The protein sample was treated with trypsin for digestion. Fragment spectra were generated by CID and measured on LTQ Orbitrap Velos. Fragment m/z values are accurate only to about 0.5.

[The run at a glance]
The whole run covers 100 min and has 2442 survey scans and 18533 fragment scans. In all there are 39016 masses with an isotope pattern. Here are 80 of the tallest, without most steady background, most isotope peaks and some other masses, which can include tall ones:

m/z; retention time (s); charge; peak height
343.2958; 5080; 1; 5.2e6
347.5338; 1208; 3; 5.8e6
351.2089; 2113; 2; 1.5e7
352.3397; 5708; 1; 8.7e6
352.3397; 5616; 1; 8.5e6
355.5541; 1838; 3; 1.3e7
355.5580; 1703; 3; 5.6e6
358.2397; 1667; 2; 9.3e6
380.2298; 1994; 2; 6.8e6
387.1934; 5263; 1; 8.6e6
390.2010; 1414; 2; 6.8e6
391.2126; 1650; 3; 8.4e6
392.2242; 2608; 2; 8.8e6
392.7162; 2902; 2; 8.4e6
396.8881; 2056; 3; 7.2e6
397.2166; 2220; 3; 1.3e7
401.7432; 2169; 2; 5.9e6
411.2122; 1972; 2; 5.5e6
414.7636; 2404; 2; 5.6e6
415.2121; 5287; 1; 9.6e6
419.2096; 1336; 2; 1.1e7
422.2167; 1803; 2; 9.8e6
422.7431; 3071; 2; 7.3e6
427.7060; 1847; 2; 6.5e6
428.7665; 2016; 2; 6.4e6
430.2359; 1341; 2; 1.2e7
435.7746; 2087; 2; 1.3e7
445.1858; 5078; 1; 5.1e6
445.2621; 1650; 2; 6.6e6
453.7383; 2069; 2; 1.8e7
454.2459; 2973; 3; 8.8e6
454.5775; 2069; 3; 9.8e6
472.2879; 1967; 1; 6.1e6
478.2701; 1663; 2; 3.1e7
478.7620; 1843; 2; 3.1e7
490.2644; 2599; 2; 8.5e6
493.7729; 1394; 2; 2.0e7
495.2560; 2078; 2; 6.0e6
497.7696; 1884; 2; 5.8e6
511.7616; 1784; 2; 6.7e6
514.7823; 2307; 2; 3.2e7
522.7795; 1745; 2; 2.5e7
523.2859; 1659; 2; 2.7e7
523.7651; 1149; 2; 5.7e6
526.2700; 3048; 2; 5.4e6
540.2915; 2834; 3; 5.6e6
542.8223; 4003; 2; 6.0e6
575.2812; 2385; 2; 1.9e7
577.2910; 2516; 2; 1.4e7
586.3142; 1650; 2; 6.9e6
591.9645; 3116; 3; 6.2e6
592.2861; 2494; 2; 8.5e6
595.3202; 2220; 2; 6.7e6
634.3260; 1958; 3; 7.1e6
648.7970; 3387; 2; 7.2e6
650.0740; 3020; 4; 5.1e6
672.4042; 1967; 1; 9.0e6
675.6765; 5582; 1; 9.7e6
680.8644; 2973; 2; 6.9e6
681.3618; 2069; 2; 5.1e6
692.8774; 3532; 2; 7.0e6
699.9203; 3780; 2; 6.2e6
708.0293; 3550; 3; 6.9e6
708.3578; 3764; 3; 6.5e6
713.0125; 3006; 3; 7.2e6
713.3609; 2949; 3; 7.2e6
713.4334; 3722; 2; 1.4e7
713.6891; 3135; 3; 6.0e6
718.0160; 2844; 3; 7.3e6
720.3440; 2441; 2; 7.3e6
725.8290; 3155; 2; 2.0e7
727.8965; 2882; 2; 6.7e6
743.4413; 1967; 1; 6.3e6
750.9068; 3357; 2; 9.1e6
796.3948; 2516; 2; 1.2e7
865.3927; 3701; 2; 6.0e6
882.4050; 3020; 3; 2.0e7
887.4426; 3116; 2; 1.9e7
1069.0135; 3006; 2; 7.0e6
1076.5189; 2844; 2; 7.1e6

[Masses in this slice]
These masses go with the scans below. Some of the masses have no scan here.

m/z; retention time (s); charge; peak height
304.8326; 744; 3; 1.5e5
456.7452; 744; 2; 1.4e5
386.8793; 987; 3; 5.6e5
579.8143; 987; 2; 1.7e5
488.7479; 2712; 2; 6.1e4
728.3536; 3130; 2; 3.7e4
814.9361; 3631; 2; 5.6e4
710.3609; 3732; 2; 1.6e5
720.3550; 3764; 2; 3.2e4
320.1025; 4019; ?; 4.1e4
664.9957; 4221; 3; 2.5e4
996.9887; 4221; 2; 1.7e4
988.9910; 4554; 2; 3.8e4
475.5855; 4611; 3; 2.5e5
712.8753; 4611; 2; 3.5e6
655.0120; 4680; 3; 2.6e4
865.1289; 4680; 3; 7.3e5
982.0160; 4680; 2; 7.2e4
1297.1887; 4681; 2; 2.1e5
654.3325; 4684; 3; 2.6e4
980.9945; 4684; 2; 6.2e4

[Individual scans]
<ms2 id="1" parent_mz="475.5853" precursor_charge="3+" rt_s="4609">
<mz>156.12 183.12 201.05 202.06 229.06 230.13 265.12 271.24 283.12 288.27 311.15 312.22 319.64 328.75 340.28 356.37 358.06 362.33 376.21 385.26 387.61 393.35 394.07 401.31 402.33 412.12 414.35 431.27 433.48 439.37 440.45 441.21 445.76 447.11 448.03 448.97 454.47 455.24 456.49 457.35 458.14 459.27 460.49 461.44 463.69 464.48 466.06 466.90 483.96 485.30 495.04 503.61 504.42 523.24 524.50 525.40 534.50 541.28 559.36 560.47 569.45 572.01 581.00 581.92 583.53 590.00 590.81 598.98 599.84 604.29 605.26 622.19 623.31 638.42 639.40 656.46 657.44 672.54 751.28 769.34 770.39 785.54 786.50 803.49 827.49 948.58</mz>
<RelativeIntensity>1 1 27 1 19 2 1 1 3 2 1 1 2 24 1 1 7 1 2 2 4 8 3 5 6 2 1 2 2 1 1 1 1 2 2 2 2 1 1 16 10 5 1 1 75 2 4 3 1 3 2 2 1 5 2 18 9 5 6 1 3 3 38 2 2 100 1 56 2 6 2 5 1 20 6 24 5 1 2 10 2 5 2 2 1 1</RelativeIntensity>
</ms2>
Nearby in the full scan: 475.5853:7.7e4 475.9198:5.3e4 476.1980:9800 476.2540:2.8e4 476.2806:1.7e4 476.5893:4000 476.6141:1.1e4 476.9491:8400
Identified fragments:
mz,ion
401.31,y3
559.36,y5
656.46,y6
328.75,y6²⁺
803.49,y7
402.33,y7²⁺
534.50,y9²⁺
598.98,y10²⁺
229.06,b2
358.06,b3
622.19,b5
769.34,b6
385.26,b6²⁺
569.45,b10²⁺
541.28,y5-H2O
638.42,y6-H2O
393.35,y7-H2O²⁺
525.40,y9-H2O²⁺
590.00,y10-H2O²⁺
604.29,b5-H2O
201.05,a2 or y3²⁺
560.47,y5 iso1
605.26,b5-H2O iso1
623.31,b5 iso1
657.44,y6 iso1
770.39,b6 iso1
Match: DIETYFPSAILR
How sure: 99%

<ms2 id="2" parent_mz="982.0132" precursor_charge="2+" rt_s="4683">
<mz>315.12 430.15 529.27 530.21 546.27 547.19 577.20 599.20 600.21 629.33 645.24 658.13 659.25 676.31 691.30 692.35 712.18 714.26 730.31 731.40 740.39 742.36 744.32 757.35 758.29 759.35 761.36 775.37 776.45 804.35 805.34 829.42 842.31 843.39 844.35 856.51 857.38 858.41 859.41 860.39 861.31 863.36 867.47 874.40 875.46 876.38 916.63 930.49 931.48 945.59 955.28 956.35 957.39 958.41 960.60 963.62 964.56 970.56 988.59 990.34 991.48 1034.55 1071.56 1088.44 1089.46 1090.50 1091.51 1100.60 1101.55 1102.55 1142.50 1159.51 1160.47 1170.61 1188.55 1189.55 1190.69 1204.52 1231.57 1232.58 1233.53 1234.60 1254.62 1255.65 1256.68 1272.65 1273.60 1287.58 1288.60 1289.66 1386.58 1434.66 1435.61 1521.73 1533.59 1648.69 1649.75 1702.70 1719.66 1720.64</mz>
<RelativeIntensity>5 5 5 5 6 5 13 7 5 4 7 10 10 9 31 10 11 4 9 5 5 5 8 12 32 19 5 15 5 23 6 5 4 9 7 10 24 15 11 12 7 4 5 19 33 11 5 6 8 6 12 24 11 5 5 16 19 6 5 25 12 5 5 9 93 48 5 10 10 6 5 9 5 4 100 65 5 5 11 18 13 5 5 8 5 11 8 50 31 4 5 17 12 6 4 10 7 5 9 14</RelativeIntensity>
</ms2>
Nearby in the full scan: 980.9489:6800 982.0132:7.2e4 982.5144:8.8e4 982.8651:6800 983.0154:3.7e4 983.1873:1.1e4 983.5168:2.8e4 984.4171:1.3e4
Identified fragments:
mz,ion
315.12,y3
430.15,y4
577.20,y5
691.30,y6
804.35,y7
875.46,y8
990.34,y9
1089.46,y10
1188.55,y11
1287.58,y12
1434.66,y13
1521.73,y14
761.36,y14²⁺
529.27,b5
676.31,b6
775.37,b7
874.40,b8
1088.44,b10
1159.51,b11
1272.65,b12
1386.58,b13
1533.59,b14
1648.69,b15
1719.66,b16
1170.61,y11-H2O
658.13,b6-H2O
659.25,b6-NH3
757.35,b7-H2O
758.29,b7-NH3
856.51,b8-H2O
956.35,b9-NH3
1142.50,b11-NH3
1254.62,b12-H2O
1255.65,b12-NH3
1702.70,b16-NH3
857.38,b8-NH3 or y8-H2O
692.35,y6 iso1
759.35,b7-NH3 iso1
776.45,b7 iso1
805.34,y7 iso1
876.38,y8 iso1
957.39,b9-NH3 iso1
991.48,y9 iso1
1090.50,y10 iso1
1160.47,b11 iso1
1189.55,y11 iso1
1256.68,b12-NH3 iso1
1273.60,b12 iso1
1288.60,y12 iso1
1435.61,y13 iso1
1649.75,b15 iso1
Match: VLDNSFVVVDALNFDAPK
How sure: 99%

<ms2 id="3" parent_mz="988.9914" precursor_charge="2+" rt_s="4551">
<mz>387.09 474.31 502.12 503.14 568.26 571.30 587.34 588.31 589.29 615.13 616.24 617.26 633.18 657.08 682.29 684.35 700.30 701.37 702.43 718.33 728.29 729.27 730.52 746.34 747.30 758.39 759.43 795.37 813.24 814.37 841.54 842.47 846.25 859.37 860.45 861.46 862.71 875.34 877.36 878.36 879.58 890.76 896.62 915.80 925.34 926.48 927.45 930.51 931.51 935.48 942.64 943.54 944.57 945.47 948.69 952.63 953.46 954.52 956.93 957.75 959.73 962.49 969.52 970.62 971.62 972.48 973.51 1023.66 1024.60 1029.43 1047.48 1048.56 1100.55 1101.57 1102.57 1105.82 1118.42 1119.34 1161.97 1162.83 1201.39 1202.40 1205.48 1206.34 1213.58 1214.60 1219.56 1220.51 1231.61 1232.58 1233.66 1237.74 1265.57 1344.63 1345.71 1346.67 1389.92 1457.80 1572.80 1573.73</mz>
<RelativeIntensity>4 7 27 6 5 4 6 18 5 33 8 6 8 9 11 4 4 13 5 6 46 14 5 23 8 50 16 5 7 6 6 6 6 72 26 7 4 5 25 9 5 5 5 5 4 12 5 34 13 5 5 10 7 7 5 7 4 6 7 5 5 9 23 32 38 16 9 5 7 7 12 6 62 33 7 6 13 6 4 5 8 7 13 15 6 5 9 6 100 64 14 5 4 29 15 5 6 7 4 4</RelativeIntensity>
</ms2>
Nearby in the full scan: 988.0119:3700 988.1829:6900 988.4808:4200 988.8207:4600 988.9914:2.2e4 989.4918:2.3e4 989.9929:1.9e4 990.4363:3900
Identified fragments:
mz,ion
474.31,y4
588.31,y5
701.37,y6
758.39,y7
930.51,y9
1100.55,y11
1231.61,y12
1344.63,y13
1457.80,y14
1572.80,y15
633.18,b6
746.34,b7
877.36,b8
1047.48,b10
1118.42,b11
1219.56,b12
571.30,y5-NH3
684.35,y6-NH3
969.52,y10-H2O
1213.58,y12-H2O
387.09,b4-H2O
502.12,b5-H2O
615.13,b6-H2O
728.29,b7-H2O
1029.43,b10-H2O
718.33,a7
962.49,a9
859.37,y8 or b8-H2O
589.29,y5 iso1
616.24,b6-H2O iso1
702.43,y6 iso1
729.27,b7-H2O iso1
747.30,b7 iso1
759.43,y7 iso1
878.36,b8 iso1
931.51,y9 iso1
1048.56,b10 iso1
1101.57,y11 iso1
1119.34,b11 iso1
1220.51,b12 iso1
1232.58,y12 iso1
1345.71,y13 iso1
1573.73,y15 iso1
Match: EM[+15.9949]GADLIMIGATGLNAVER
How sure: 99%

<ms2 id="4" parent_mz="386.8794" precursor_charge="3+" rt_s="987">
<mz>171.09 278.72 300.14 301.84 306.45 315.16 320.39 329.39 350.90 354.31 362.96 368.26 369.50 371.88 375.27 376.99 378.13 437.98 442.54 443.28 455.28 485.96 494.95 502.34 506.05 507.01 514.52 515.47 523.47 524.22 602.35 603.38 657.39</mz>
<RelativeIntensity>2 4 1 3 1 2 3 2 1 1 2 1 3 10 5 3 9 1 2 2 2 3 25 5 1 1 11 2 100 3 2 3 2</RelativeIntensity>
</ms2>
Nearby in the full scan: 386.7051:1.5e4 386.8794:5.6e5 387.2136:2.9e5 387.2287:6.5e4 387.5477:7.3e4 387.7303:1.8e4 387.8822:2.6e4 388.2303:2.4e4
Identified fragments:
mz,ion
502.34,y4
603.38,y5
494.95,y8²⁺
523.47,y9²⁺
278.72,b5²⁺
657.39,b6
485.96,y8-H2O²⁺
514.52,y9-H2O²⁺
320.39,b6-H2O²⁺
Match: LGNRDTLNQK
How sure: 99%

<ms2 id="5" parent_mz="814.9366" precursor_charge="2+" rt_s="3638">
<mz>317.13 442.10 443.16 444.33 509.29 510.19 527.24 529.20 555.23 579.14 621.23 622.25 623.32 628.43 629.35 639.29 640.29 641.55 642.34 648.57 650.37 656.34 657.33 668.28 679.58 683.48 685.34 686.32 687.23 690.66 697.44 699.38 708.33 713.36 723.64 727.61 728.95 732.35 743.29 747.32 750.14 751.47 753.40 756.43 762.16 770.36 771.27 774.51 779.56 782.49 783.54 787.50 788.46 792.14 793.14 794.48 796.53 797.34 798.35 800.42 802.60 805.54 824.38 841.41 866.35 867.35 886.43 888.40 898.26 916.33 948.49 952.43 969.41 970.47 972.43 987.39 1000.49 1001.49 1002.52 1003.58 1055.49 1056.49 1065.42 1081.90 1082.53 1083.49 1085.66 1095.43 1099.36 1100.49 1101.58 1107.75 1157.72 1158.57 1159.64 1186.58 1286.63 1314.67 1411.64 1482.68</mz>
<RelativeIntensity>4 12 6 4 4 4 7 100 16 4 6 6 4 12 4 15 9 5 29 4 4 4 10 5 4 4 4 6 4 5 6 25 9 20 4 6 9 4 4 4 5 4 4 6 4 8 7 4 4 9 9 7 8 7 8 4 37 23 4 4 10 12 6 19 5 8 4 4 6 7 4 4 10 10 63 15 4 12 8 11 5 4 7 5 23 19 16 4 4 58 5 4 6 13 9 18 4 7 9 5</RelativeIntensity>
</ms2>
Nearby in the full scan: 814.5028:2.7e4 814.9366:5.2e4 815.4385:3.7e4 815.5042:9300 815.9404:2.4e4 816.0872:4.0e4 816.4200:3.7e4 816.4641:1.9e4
Identified fragments:
mz,ion
317.13,y3
529.20,y5
642.34,y6
713.36,y7
841.41,y8
972.43,y9
1085.66,y10
1186.58,y11
1314.67,y12
708.33,y13²⁺
443.16,b4
657.33,b6
788.46,b7
916.33,b8
987.39,b9
1100.49,b10
1411.64,b13
1482.68,b14
824.38,y8-NH3
699.38,y13-H2O²⁺
527.24,b5-NH3
639.29,b6-H2O
770.36,b7-H2O
969.41,b9-H2O
1082.53,b10-H2O
888.40,a8
1101.58,b10 iso1
Match: VNTQTIMQALPDVAK
How sure: 99%

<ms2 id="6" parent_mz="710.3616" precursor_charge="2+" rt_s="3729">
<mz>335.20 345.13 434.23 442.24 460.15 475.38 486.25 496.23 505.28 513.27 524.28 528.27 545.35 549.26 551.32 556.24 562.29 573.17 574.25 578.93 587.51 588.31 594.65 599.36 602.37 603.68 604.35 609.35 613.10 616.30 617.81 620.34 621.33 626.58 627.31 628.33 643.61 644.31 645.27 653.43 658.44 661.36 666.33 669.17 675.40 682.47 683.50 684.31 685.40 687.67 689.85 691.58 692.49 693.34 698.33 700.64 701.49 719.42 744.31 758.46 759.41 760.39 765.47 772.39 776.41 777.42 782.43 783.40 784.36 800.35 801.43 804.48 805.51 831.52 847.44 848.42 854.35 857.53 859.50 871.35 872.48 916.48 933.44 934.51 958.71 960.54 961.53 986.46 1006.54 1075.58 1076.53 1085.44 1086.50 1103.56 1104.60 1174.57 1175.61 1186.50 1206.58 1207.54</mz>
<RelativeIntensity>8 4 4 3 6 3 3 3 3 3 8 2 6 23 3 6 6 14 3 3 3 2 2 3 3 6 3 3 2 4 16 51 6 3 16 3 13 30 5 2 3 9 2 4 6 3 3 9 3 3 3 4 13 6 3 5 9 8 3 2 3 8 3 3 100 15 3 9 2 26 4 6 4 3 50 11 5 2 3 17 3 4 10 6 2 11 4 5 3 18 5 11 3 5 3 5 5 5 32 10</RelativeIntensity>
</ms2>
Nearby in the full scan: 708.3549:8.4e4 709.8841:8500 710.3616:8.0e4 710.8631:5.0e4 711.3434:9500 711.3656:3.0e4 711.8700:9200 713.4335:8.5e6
Identified fragments:
mz,ion
335.20,y3
434.23,y4
549.26,y5
620.34,y6
719.42,y7
776.41,y8
847.44,y9
960.54,y10
1075.58,y11
1206.58,y12
345.13,b3
460.15,b4
573.17,b5
644.31,b6
800.35,b8
871.35,b9
986.46,b10
1085.44,b11
1186.50,b12
758.46,y8-H2O
759.41,y8-NH3
442.24,b4-H2O
556.24,b5-NH3
627.31,b6-NH3
684.31,b7-NH3
782.43,b8-H2O
783.40,b8-NH3
854.35,b9-NH3
545.35,a5
616.30,a6
701.49,parent-H2O²⁺
574.25,b5 iso1
621.33,y6 iso1
628.33,b6-NH3 iso1
645.27,b6 iso1
685.40,b7-NH3 iso1
777.42,y8 iso1
784.36,b8-NH3 iso1
801.43,b8 iso1
848.42,y9 iso1
872.48,b9 iso1
961.53,y10 iso1
1076.53,y11 iso1
1086.50,b11 iso1
1207.54,y12 iso1
Match: NVMDLAGVADVTSK
How sure: 99%

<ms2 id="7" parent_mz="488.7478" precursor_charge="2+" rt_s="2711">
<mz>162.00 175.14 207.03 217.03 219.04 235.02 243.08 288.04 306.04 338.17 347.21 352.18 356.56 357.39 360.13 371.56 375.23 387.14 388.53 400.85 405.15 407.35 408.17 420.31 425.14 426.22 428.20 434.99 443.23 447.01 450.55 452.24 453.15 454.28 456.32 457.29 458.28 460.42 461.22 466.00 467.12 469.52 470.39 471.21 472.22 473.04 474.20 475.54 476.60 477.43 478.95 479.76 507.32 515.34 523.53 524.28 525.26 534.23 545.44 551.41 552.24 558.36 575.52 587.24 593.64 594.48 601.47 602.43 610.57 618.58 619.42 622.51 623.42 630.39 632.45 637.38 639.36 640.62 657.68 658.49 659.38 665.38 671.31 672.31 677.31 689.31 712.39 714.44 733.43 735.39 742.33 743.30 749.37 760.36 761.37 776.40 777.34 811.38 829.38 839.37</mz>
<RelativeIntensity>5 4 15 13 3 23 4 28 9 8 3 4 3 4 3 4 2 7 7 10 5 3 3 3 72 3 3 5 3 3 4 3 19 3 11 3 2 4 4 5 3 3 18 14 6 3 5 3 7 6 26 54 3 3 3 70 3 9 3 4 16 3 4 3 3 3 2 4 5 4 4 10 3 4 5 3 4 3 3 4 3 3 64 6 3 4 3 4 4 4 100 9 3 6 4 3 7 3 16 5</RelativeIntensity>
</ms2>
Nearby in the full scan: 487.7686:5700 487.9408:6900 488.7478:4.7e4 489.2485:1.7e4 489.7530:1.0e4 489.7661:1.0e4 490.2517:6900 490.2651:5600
Identified fragments:
mz,ion
175.14,y1
338.17,y2
425.14,y3
524.28,y4
671.31,y5
742.33,y6
829.38,y7
235.02,b2
306.04,b3
453.15,b4
552.24,b5
639.36,b6
408.17,y3-NH3
811.38,y7-H2O
217.03,b2-H2O
288.04,b3-H2O
534.23,b5-H2O
207.03,a2
479.76,parent-H2O²⁺
426.22,y3 iso1
454.28,b4 iso1
525.26,y4 iso1
672.31,y5 iso1
743.30,y6 iso1
Match: FSAFVSYR
How sure: 99%

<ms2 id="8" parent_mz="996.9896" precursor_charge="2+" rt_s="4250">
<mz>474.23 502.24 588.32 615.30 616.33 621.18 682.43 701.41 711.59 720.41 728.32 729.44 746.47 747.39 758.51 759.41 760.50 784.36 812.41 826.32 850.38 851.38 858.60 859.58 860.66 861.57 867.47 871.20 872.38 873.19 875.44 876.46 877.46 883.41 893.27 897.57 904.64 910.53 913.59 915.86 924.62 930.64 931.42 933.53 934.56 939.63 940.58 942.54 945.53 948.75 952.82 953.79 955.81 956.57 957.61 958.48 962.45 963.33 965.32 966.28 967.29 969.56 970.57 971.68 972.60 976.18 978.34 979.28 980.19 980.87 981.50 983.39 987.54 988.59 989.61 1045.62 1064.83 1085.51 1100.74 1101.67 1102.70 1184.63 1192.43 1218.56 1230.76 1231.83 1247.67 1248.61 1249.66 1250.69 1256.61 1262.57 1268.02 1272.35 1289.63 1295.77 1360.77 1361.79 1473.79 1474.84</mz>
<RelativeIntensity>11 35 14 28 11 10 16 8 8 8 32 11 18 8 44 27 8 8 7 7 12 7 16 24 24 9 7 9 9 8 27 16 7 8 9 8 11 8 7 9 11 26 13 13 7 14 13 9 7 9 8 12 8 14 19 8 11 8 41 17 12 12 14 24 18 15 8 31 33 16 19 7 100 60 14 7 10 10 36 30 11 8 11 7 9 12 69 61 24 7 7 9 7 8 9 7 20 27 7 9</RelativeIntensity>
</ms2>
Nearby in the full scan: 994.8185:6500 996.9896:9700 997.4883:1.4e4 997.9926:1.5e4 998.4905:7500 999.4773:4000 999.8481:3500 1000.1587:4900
Relative to scan 3, the neutral mass is about 16.00 Da heavier. The peaks in common include that scan's b7, y4, y5, y6, y7, y9 and y11. Shifted by that mass: that scan's y12 to 1247.67, y13 to 1360.77, y14 to 1473.79.
Identified fragments:
mz,ion
474.23,y4
588.32,y5
701.41,y6
758.51,y7
859.58,y8
930.64,y9
987.54,y10
1100.74,y11
1247.67,y12
1360.77,y13
1473.79,y14
746.47,b7
913.59,y9-NH3
969.56,y10-H2O
970.57,y10-NH3
502.24,b5-H2O
615.30,b6-H2O
875.44,b8-H2O
1045.62,b10-H2O
616.33,b6-H2O iso1
747.39,b7 iso1
759.41,y7 iso1
876.46,b8-H2O iso1
1101.67,y11 iso1
1248.61,y12 iso1
Match: EM[+15.9949]GADLIM[+15.9949]IGATGLNAVER
How sure: 99%

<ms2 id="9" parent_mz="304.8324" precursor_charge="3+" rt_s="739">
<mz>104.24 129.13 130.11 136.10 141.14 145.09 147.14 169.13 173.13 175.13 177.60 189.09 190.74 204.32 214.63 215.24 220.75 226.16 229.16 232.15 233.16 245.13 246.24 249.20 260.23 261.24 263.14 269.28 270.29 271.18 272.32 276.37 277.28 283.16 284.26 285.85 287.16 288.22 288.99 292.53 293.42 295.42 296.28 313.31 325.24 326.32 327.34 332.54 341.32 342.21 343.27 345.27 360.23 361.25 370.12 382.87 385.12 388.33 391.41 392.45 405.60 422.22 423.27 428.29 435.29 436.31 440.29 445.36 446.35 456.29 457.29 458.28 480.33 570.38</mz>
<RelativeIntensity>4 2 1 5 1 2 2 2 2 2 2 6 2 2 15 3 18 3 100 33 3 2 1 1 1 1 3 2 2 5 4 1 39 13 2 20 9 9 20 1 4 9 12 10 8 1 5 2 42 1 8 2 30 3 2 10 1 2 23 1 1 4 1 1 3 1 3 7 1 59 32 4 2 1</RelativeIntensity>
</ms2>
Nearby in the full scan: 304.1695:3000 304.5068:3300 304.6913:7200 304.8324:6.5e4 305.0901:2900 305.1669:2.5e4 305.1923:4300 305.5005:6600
Identified fragments:
mz,ion
175.13,y1
232.15,y2
360.23,y3
313.31,y6²⁺
391.41,y7²⁺
288.22,b2
456.29,b4
277.28,b5²⁺
341.32,b6²⁺
440.29,y4-NH3
271.18,b2-NH3
361.25,y3 iso1
Match: MRPAPQGR
How sure: 99%

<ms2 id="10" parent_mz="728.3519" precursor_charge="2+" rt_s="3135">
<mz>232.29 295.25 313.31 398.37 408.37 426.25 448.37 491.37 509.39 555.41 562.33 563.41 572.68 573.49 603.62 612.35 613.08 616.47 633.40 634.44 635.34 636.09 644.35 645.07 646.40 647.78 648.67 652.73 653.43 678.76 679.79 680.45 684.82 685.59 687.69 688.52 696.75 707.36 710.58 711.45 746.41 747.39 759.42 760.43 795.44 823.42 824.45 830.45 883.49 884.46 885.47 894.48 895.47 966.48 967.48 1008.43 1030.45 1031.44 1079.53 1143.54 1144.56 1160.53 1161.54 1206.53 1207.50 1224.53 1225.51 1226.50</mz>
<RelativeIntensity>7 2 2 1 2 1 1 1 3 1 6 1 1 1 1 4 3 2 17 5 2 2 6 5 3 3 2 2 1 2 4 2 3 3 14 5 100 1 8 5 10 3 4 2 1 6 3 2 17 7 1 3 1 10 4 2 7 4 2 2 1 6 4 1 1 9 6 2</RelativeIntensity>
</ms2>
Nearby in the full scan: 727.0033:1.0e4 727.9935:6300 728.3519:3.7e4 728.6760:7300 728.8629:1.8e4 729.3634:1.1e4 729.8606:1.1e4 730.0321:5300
Identified fragments:
mz,ion
232.29,y2
562.33,y5
633.40,y6
746.41,y7
883.49,y8
1030.45,y9
1143.54,y10
644.35,y12²⁺
823.42,b8
894.48,b9
1224.53,b12
563.41,y5 iso1
634.44,y6 iso1
747.39,y7 iso1
824.45,b8 iso1
884.46,y8 iso1
895.47,b9 iso1
1031.44,y9 iso1
1144.56,y10 iso1
1225.51,b12 iso1
Match: PAGSIM[+15.9949]HLANTDGR
How sure: 99%

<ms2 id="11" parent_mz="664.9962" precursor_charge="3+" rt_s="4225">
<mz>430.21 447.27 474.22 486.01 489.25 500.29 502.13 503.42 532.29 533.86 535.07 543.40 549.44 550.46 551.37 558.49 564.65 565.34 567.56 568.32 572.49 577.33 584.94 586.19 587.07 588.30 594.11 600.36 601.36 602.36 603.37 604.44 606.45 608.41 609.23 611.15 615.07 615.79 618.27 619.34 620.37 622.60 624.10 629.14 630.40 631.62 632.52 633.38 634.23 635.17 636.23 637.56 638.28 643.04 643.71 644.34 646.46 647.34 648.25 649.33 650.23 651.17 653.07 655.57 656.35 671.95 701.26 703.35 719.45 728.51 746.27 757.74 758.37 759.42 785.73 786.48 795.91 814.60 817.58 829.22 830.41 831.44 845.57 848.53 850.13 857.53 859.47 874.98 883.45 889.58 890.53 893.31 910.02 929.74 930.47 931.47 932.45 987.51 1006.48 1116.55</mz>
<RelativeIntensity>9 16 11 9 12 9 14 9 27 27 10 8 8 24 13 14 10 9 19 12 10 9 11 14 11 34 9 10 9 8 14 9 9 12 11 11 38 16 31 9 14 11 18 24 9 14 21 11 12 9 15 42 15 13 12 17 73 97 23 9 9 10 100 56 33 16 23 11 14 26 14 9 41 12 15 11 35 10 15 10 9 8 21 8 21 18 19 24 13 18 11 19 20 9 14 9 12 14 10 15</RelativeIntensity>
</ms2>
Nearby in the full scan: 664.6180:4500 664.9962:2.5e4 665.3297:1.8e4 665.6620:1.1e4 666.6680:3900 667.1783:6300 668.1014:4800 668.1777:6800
Same neutral mass as scan 8, at another charge and at about the same time. Shared peaks include that scan's b7, y4, y5, y6, y7, y8, y9 and y10.
Identified fragments:
mz,ion
474.22,y4
588.30,y5
701.26,y6
758.37,y7
859.47,y8
930.47,y9
987.51,y10
932.45,y18²⁺
746.27,b7
893.31,b8
1006.48,b9
532.29,b10²⁺
618.27,b12²⁺
646.46,b13²⁺
703.35,b14²⁺
795.91,b16²⁺
845.57,b17²⁺
910.02,b18²⁺
502.13,b5-H2O
759.42,y7 iso1
931.47,y9 iso1
Match: EM[+15.9949]GADLIM[+15.9949]IGATGLNAVER
How sure: 99%

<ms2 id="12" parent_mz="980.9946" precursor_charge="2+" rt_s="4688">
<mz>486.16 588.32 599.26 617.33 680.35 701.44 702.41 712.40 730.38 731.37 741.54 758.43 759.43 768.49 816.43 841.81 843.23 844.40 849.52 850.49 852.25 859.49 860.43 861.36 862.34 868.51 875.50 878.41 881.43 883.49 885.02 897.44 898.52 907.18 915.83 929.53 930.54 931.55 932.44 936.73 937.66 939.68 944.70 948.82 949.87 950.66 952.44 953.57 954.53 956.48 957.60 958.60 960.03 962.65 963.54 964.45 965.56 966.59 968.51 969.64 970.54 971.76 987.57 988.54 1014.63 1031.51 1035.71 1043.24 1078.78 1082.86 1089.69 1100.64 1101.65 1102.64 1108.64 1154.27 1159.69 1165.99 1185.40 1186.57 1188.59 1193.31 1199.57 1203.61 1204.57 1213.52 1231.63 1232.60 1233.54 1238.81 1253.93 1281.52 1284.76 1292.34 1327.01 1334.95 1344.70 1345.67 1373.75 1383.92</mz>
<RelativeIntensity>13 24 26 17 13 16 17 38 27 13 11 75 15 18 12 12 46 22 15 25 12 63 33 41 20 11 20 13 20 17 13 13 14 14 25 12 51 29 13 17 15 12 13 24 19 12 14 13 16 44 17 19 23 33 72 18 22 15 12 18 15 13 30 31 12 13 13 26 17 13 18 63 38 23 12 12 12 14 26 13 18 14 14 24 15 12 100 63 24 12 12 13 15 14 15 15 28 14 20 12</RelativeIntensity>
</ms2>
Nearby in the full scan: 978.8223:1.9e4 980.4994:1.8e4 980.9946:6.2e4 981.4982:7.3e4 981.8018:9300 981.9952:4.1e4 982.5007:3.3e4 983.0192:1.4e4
Relative to scan 3, the neutral mass is about 15.99 Da lighter. Recurring here: scan 3's y5, y6, y7, y9, y11, y12 and y13. Moved by the same mass: that scan's b6 to 617.33, b7 to 730.38, b8 to 861.36, b10 to 1031.51, b12 to 1203.61.
Identified fragments:
mz,ion
588.32,y5
701.44,y6
758.43,y7
859.49,y8
930.54,y9
987.57,y10
1100.64,y11
1231.63,y12
1344.70,y13
617.33,b6
730.38,b7
861.36,b8
1031.51,b10
1203.61,b12
1373.75,b14
486.16,b5-H2O
599.26,b6-H2O
712.40,b7-H2O
956.48,b9-H2O
702.41,a7
731.37,b7 iso1
759.43,y7 iso1
860.43,y8 iso1
862.34,b8 iso1
931.55,y9 iso1
957.60,b9-H2O iso1
1101.65,y11 iso1
1204.57,b12 iso1
1232.60,y12 iso1
1345.67,y13 iso1
Match: EMGADLIMIGATGLNAVER
How sure: 99%

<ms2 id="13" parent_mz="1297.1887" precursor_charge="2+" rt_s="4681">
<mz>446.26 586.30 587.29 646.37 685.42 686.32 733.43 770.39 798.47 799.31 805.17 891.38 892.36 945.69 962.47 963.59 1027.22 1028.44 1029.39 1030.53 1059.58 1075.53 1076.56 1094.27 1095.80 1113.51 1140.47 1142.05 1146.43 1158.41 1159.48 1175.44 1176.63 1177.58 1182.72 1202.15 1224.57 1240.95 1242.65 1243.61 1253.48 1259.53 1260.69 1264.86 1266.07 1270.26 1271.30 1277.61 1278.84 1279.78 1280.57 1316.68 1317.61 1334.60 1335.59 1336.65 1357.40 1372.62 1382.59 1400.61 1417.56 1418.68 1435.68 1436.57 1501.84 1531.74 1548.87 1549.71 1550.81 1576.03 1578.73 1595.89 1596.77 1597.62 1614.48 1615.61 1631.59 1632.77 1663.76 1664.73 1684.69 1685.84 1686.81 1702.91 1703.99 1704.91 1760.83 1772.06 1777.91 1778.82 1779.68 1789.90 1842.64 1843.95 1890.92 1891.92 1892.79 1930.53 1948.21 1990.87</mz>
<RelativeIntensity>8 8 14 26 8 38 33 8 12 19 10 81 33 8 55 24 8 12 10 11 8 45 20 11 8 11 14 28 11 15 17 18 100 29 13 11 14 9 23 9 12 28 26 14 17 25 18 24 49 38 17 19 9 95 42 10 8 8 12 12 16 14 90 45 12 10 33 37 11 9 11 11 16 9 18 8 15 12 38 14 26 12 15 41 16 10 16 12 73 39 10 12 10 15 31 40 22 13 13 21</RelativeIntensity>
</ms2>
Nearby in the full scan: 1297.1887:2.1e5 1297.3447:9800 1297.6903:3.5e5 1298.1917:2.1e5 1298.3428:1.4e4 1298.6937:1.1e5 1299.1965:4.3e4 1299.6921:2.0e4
Identified fragments:
mz,ion
446.26,y4
646.37,y6
733.43,y7
891.38,y9
962.47,y10
1075.53,y11
1176.63,y12
1277.61,y13
1334.60,y14
1435.68,y15
1548.87,y16
1663.76,y17
1777.91,y18
1890.92,y19
1059.58,y21²⁺
1259.53,b11
1316.68,b12
1702.91,b16
1789.90,b17
1531.74,y16-NH3
1760.83,y18-NH3
586.30,b5-H2O
587.29,b5-NH3
685.42,b6-H2O
686.32,b6-NH3
798.47,b7-H2O
799.31,b7-NH3
1028.44,b9-NH3
1140.47,b10-H2O
1242.65,b11-NH3
1400.61,b13-NH3
1843.95,b18-NH3
892.36,y9 iso1
963.59,y10 iso1
1029.39,b9-NH3 iso1
1076.56,y11 iso1
1177.58,y12 iso1
1243.61,b11-NH3 iso1
1260.69,b11 iso1
1335.59,y14 iso1
1436.57,y15 iso1
1549.71,y16 iso1
1664.73,y17 iso1
1703.99,b16 iso1
1778.82,y18 iso1
1891.92,y19 iso1
Match: QIYAQVINDLTGTTLASASSLGLEK
How sure: 99%

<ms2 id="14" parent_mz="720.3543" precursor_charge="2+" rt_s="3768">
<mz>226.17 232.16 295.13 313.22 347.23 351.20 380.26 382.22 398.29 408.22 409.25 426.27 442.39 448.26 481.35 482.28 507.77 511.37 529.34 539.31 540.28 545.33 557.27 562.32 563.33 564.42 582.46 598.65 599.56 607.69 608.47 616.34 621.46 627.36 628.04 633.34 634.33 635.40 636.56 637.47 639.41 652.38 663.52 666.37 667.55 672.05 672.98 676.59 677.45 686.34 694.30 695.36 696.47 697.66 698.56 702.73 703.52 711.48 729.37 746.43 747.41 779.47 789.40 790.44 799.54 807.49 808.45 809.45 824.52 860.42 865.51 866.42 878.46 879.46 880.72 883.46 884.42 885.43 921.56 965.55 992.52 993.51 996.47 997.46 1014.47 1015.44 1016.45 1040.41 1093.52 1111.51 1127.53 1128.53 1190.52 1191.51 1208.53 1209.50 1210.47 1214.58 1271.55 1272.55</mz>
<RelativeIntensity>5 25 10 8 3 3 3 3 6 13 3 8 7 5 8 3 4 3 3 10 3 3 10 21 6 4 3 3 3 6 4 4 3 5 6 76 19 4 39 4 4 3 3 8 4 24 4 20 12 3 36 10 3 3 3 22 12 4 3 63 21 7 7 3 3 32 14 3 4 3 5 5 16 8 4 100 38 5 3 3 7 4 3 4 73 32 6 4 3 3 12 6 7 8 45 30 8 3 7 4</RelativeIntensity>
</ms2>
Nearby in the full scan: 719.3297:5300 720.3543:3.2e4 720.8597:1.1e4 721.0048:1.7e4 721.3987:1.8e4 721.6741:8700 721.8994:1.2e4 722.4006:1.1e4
Compared with scan 10, the neutral mass is about 16.00 Da lighter. The peaks in common include scan 10's y2, y5, y6, y7 and y8. Moved by the same mass: that scan's b8 to 807.49, b9 to 878.46, b12 to 1208.53, y9 to 1014.47, y10 to 1127.53.
Identified fragments:
mz,ion
232.16,y2
347.23,y3
448.26,y4
562.32,y5
633.34,y6
746.43,y7
883.46,y8
1014.47,y9
1127.53,y10
1214.58,y11
1271.55,y12
636.56,y12²⁺
672.05,y13²⁺
226.17,b3
313.22,b4
426.27,b5
557.27,b6
694.30,b7
807.49,b8
878.46,b9
992.52,b10
1093.52,b11
1208.53,b12
545.33,y5-NH3
616.34,y6-NH3
729.37,y7-NH3
865.51,y8-H2O
866.42,y8-NH3
996.47,y9-H2O
997.46,y9-NH3
295.13,b4-H2O
408.22,b5-H2O
539.31,b6-H2O
789.40,b8-H2O
860.42,b9-H2O
1190.52,b12-H2O
1191.51,b12-NH3
398.29,a5
529.34,a6
666.37,a7
779.47,a8
563.33,y5 iso1
634.33,y6 iso1
695.36,b7 iso1
747.41,y7 iso1
790.44,b8-H2O iso1
808.45,b8 iso1
879.46,b9 iso1
884.42,y8 iso1
993.51,b10 iso1
1015.44,y9 iso1
1128.53,y10 iso1
1209.50,b12 iso1
1272.55,y12 iso1
Match: PAGSIMHLANTDGR
How sure: 99%

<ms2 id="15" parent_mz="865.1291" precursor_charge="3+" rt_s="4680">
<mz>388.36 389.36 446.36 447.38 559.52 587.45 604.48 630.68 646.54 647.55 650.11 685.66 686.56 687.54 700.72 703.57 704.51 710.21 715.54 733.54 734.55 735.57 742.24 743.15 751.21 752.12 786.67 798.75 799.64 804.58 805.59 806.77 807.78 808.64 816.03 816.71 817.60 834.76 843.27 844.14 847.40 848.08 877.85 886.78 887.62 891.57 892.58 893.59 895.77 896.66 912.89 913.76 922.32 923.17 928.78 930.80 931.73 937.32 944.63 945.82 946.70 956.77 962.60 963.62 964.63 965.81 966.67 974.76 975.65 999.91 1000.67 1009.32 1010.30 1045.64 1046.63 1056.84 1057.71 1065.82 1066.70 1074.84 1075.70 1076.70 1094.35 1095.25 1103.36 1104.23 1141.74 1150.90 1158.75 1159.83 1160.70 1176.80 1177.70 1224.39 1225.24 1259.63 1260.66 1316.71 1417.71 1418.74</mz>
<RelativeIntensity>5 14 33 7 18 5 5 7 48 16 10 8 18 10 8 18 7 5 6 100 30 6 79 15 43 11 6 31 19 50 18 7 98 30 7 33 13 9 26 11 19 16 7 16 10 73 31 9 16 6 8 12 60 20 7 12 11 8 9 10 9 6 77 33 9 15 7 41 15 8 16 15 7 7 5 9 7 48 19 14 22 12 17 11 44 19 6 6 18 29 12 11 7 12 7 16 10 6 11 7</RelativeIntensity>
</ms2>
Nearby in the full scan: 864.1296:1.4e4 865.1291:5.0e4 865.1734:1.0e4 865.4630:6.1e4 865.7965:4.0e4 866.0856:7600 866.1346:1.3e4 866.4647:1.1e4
The same neutral mass as scan 13, at another charge and at about the same time. Shared peaks include scan 13's b12, y4, y6, y7, y9, y10 and y11.
Identified fragments:
mz,ion
389.36,y3
446.36,y4
559.52,y5
646.54,y6
733.54,y7
804.58,y8
891.57,y9
962.60,y10
1075.70,y11
604.48,b5
703.57,b6
1045.64,b9
1158.75,b10
1316.71,b12
816.71,b15²⁺
895.77,b17²⁺
974.76,b19²⁺
1074.84,b21²⁺
1103.36,b22²⁺
1159.83,b23²⁺
715.54,y7-H2O
944.63,y10-H2O
388.36,b3-NH3
587.45,b5-NH3
1141.74,b10-NH3
650.11,b12-H2O²⁺
751.21,b14-H2O²⁺
807.78,b15-H2O²⁺
843.27,b16-H2O²⁺
886.78,b17-H2O²⁺
922.32,b18-H2O²⁺
965.81,b19-H2O²⁺
1009.32,b20-H2O²⁺
1065.82,b21-H2O²⁺
1094.35,b22-H2O²⁺
1150.90,b23-H2O²⁺
1176.80,y12 or y23²⁺
1224.39,b24²⁺ or y24-H2O²⁺
447.38,y4 iso1
647.55,y6 iso1
704.51,b6 iso1
734.55,y7 iso1
805.59,y8 iso1
892.58,y9 iso1
963.62,y10 iso1
1046.63,b9 iso1
1076.70,y11 iso1
Match: QIYAQVINDLTGTTLASASSLGLEK
How sure: 99%

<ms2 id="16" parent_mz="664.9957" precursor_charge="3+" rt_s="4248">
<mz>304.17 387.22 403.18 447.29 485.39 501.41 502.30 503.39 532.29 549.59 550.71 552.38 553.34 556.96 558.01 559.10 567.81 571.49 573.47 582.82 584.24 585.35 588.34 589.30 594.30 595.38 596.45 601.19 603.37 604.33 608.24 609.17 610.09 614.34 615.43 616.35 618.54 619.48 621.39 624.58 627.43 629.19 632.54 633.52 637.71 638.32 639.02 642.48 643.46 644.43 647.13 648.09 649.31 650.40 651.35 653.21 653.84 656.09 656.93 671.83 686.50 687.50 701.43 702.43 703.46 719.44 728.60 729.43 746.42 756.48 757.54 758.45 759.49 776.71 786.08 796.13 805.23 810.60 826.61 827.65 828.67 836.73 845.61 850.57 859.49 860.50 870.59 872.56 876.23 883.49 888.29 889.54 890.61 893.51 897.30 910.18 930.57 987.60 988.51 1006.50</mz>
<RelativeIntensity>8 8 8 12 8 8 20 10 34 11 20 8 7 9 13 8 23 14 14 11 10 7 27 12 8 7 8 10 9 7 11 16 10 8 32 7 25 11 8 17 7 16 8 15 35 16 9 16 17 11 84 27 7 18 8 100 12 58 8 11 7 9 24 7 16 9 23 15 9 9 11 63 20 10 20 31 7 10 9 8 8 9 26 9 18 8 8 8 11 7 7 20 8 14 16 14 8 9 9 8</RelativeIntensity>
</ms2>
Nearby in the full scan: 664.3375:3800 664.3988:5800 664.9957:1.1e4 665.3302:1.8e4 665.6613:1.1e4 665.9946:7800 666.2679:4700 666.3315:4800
Same neutral mass as scan 8, at another charge and at about the same time. The peaks in common include scan 8's b7, y5, y6, y7, y8, y9 and y10.
Identified fragments:
mz,ion
304.17,y2
403.18,y3
588.34,y5
701.43,y6
758.45,y7
859.49,y8
930.57,y9
987.60,y10
624.58,y12²⁺
746.42,b7
893.51,b8
1006.50,b9
532.29,b10²⁺
567.81,b11²⁺
618.54,b12²⁺
647.13,b13²⁺
703.46,b14²⁺
796.13,b16²⁺
845.61,b17²⁺
910.18,b18²⁺
387.22,b4-H2O
637.71,b13-H2O²⁺
615.43,y12-H2O²⁺ or b6-H2O
589.30,y5 iso1
702.43,y6 iso1
759.49,y7 iso1
860.50,y8 iso1
Match: EM[+15.9949]GADLIM[+15.9949]IGATGLNAVER
How sure: 99%

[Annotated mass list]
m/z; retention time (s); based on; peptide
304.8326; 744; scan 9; MRPAPQGR
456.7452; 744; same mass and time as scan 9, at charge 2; MRPAPQGR
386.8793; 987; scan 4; LGNRDTLNQK
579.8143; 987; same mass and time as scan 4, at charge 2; LGNRDTLNQK
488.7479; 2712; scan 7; FSAFVSYR
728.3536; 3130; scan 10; PAGSIM[+15.9949]HLANTDGR
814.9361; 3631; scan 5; VNTQTIMQALPDVAK
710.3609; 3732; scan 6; NVMDLAGVADVTSK
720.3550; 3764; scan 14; PAGSIMHLANTDGR
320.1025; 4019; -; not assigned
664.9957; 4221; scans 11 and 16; EM[+15.9949]GADLIM[+15.9949]IGATGLNAVER
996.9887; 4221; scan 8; EM[+15.9949]GADLIM[+15.9949]IGATGLNAVER
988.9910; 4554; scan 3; EM[+15.9949]GADLIMIGATGLNAVER
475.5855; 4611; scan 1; DIETYFPSAILR
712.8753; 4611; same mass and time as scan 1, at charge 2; DIETYFPSAILR
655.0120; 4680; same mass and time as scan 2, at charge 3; VLDNSFVVVDALNFDAPK
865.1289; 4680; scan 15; QIYAQVINDLTGTTLASASSLGLEK
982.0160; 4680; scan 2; VLDNSFVVVDALNFDAPK
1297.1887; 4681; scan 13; QIYAQVINDLTGTTLASASSLGLEK
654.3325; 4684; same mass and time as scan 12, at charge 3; EMGADLIMIGATGLNAVER
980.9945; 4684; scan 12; EMGADLIMIGATGLNAVER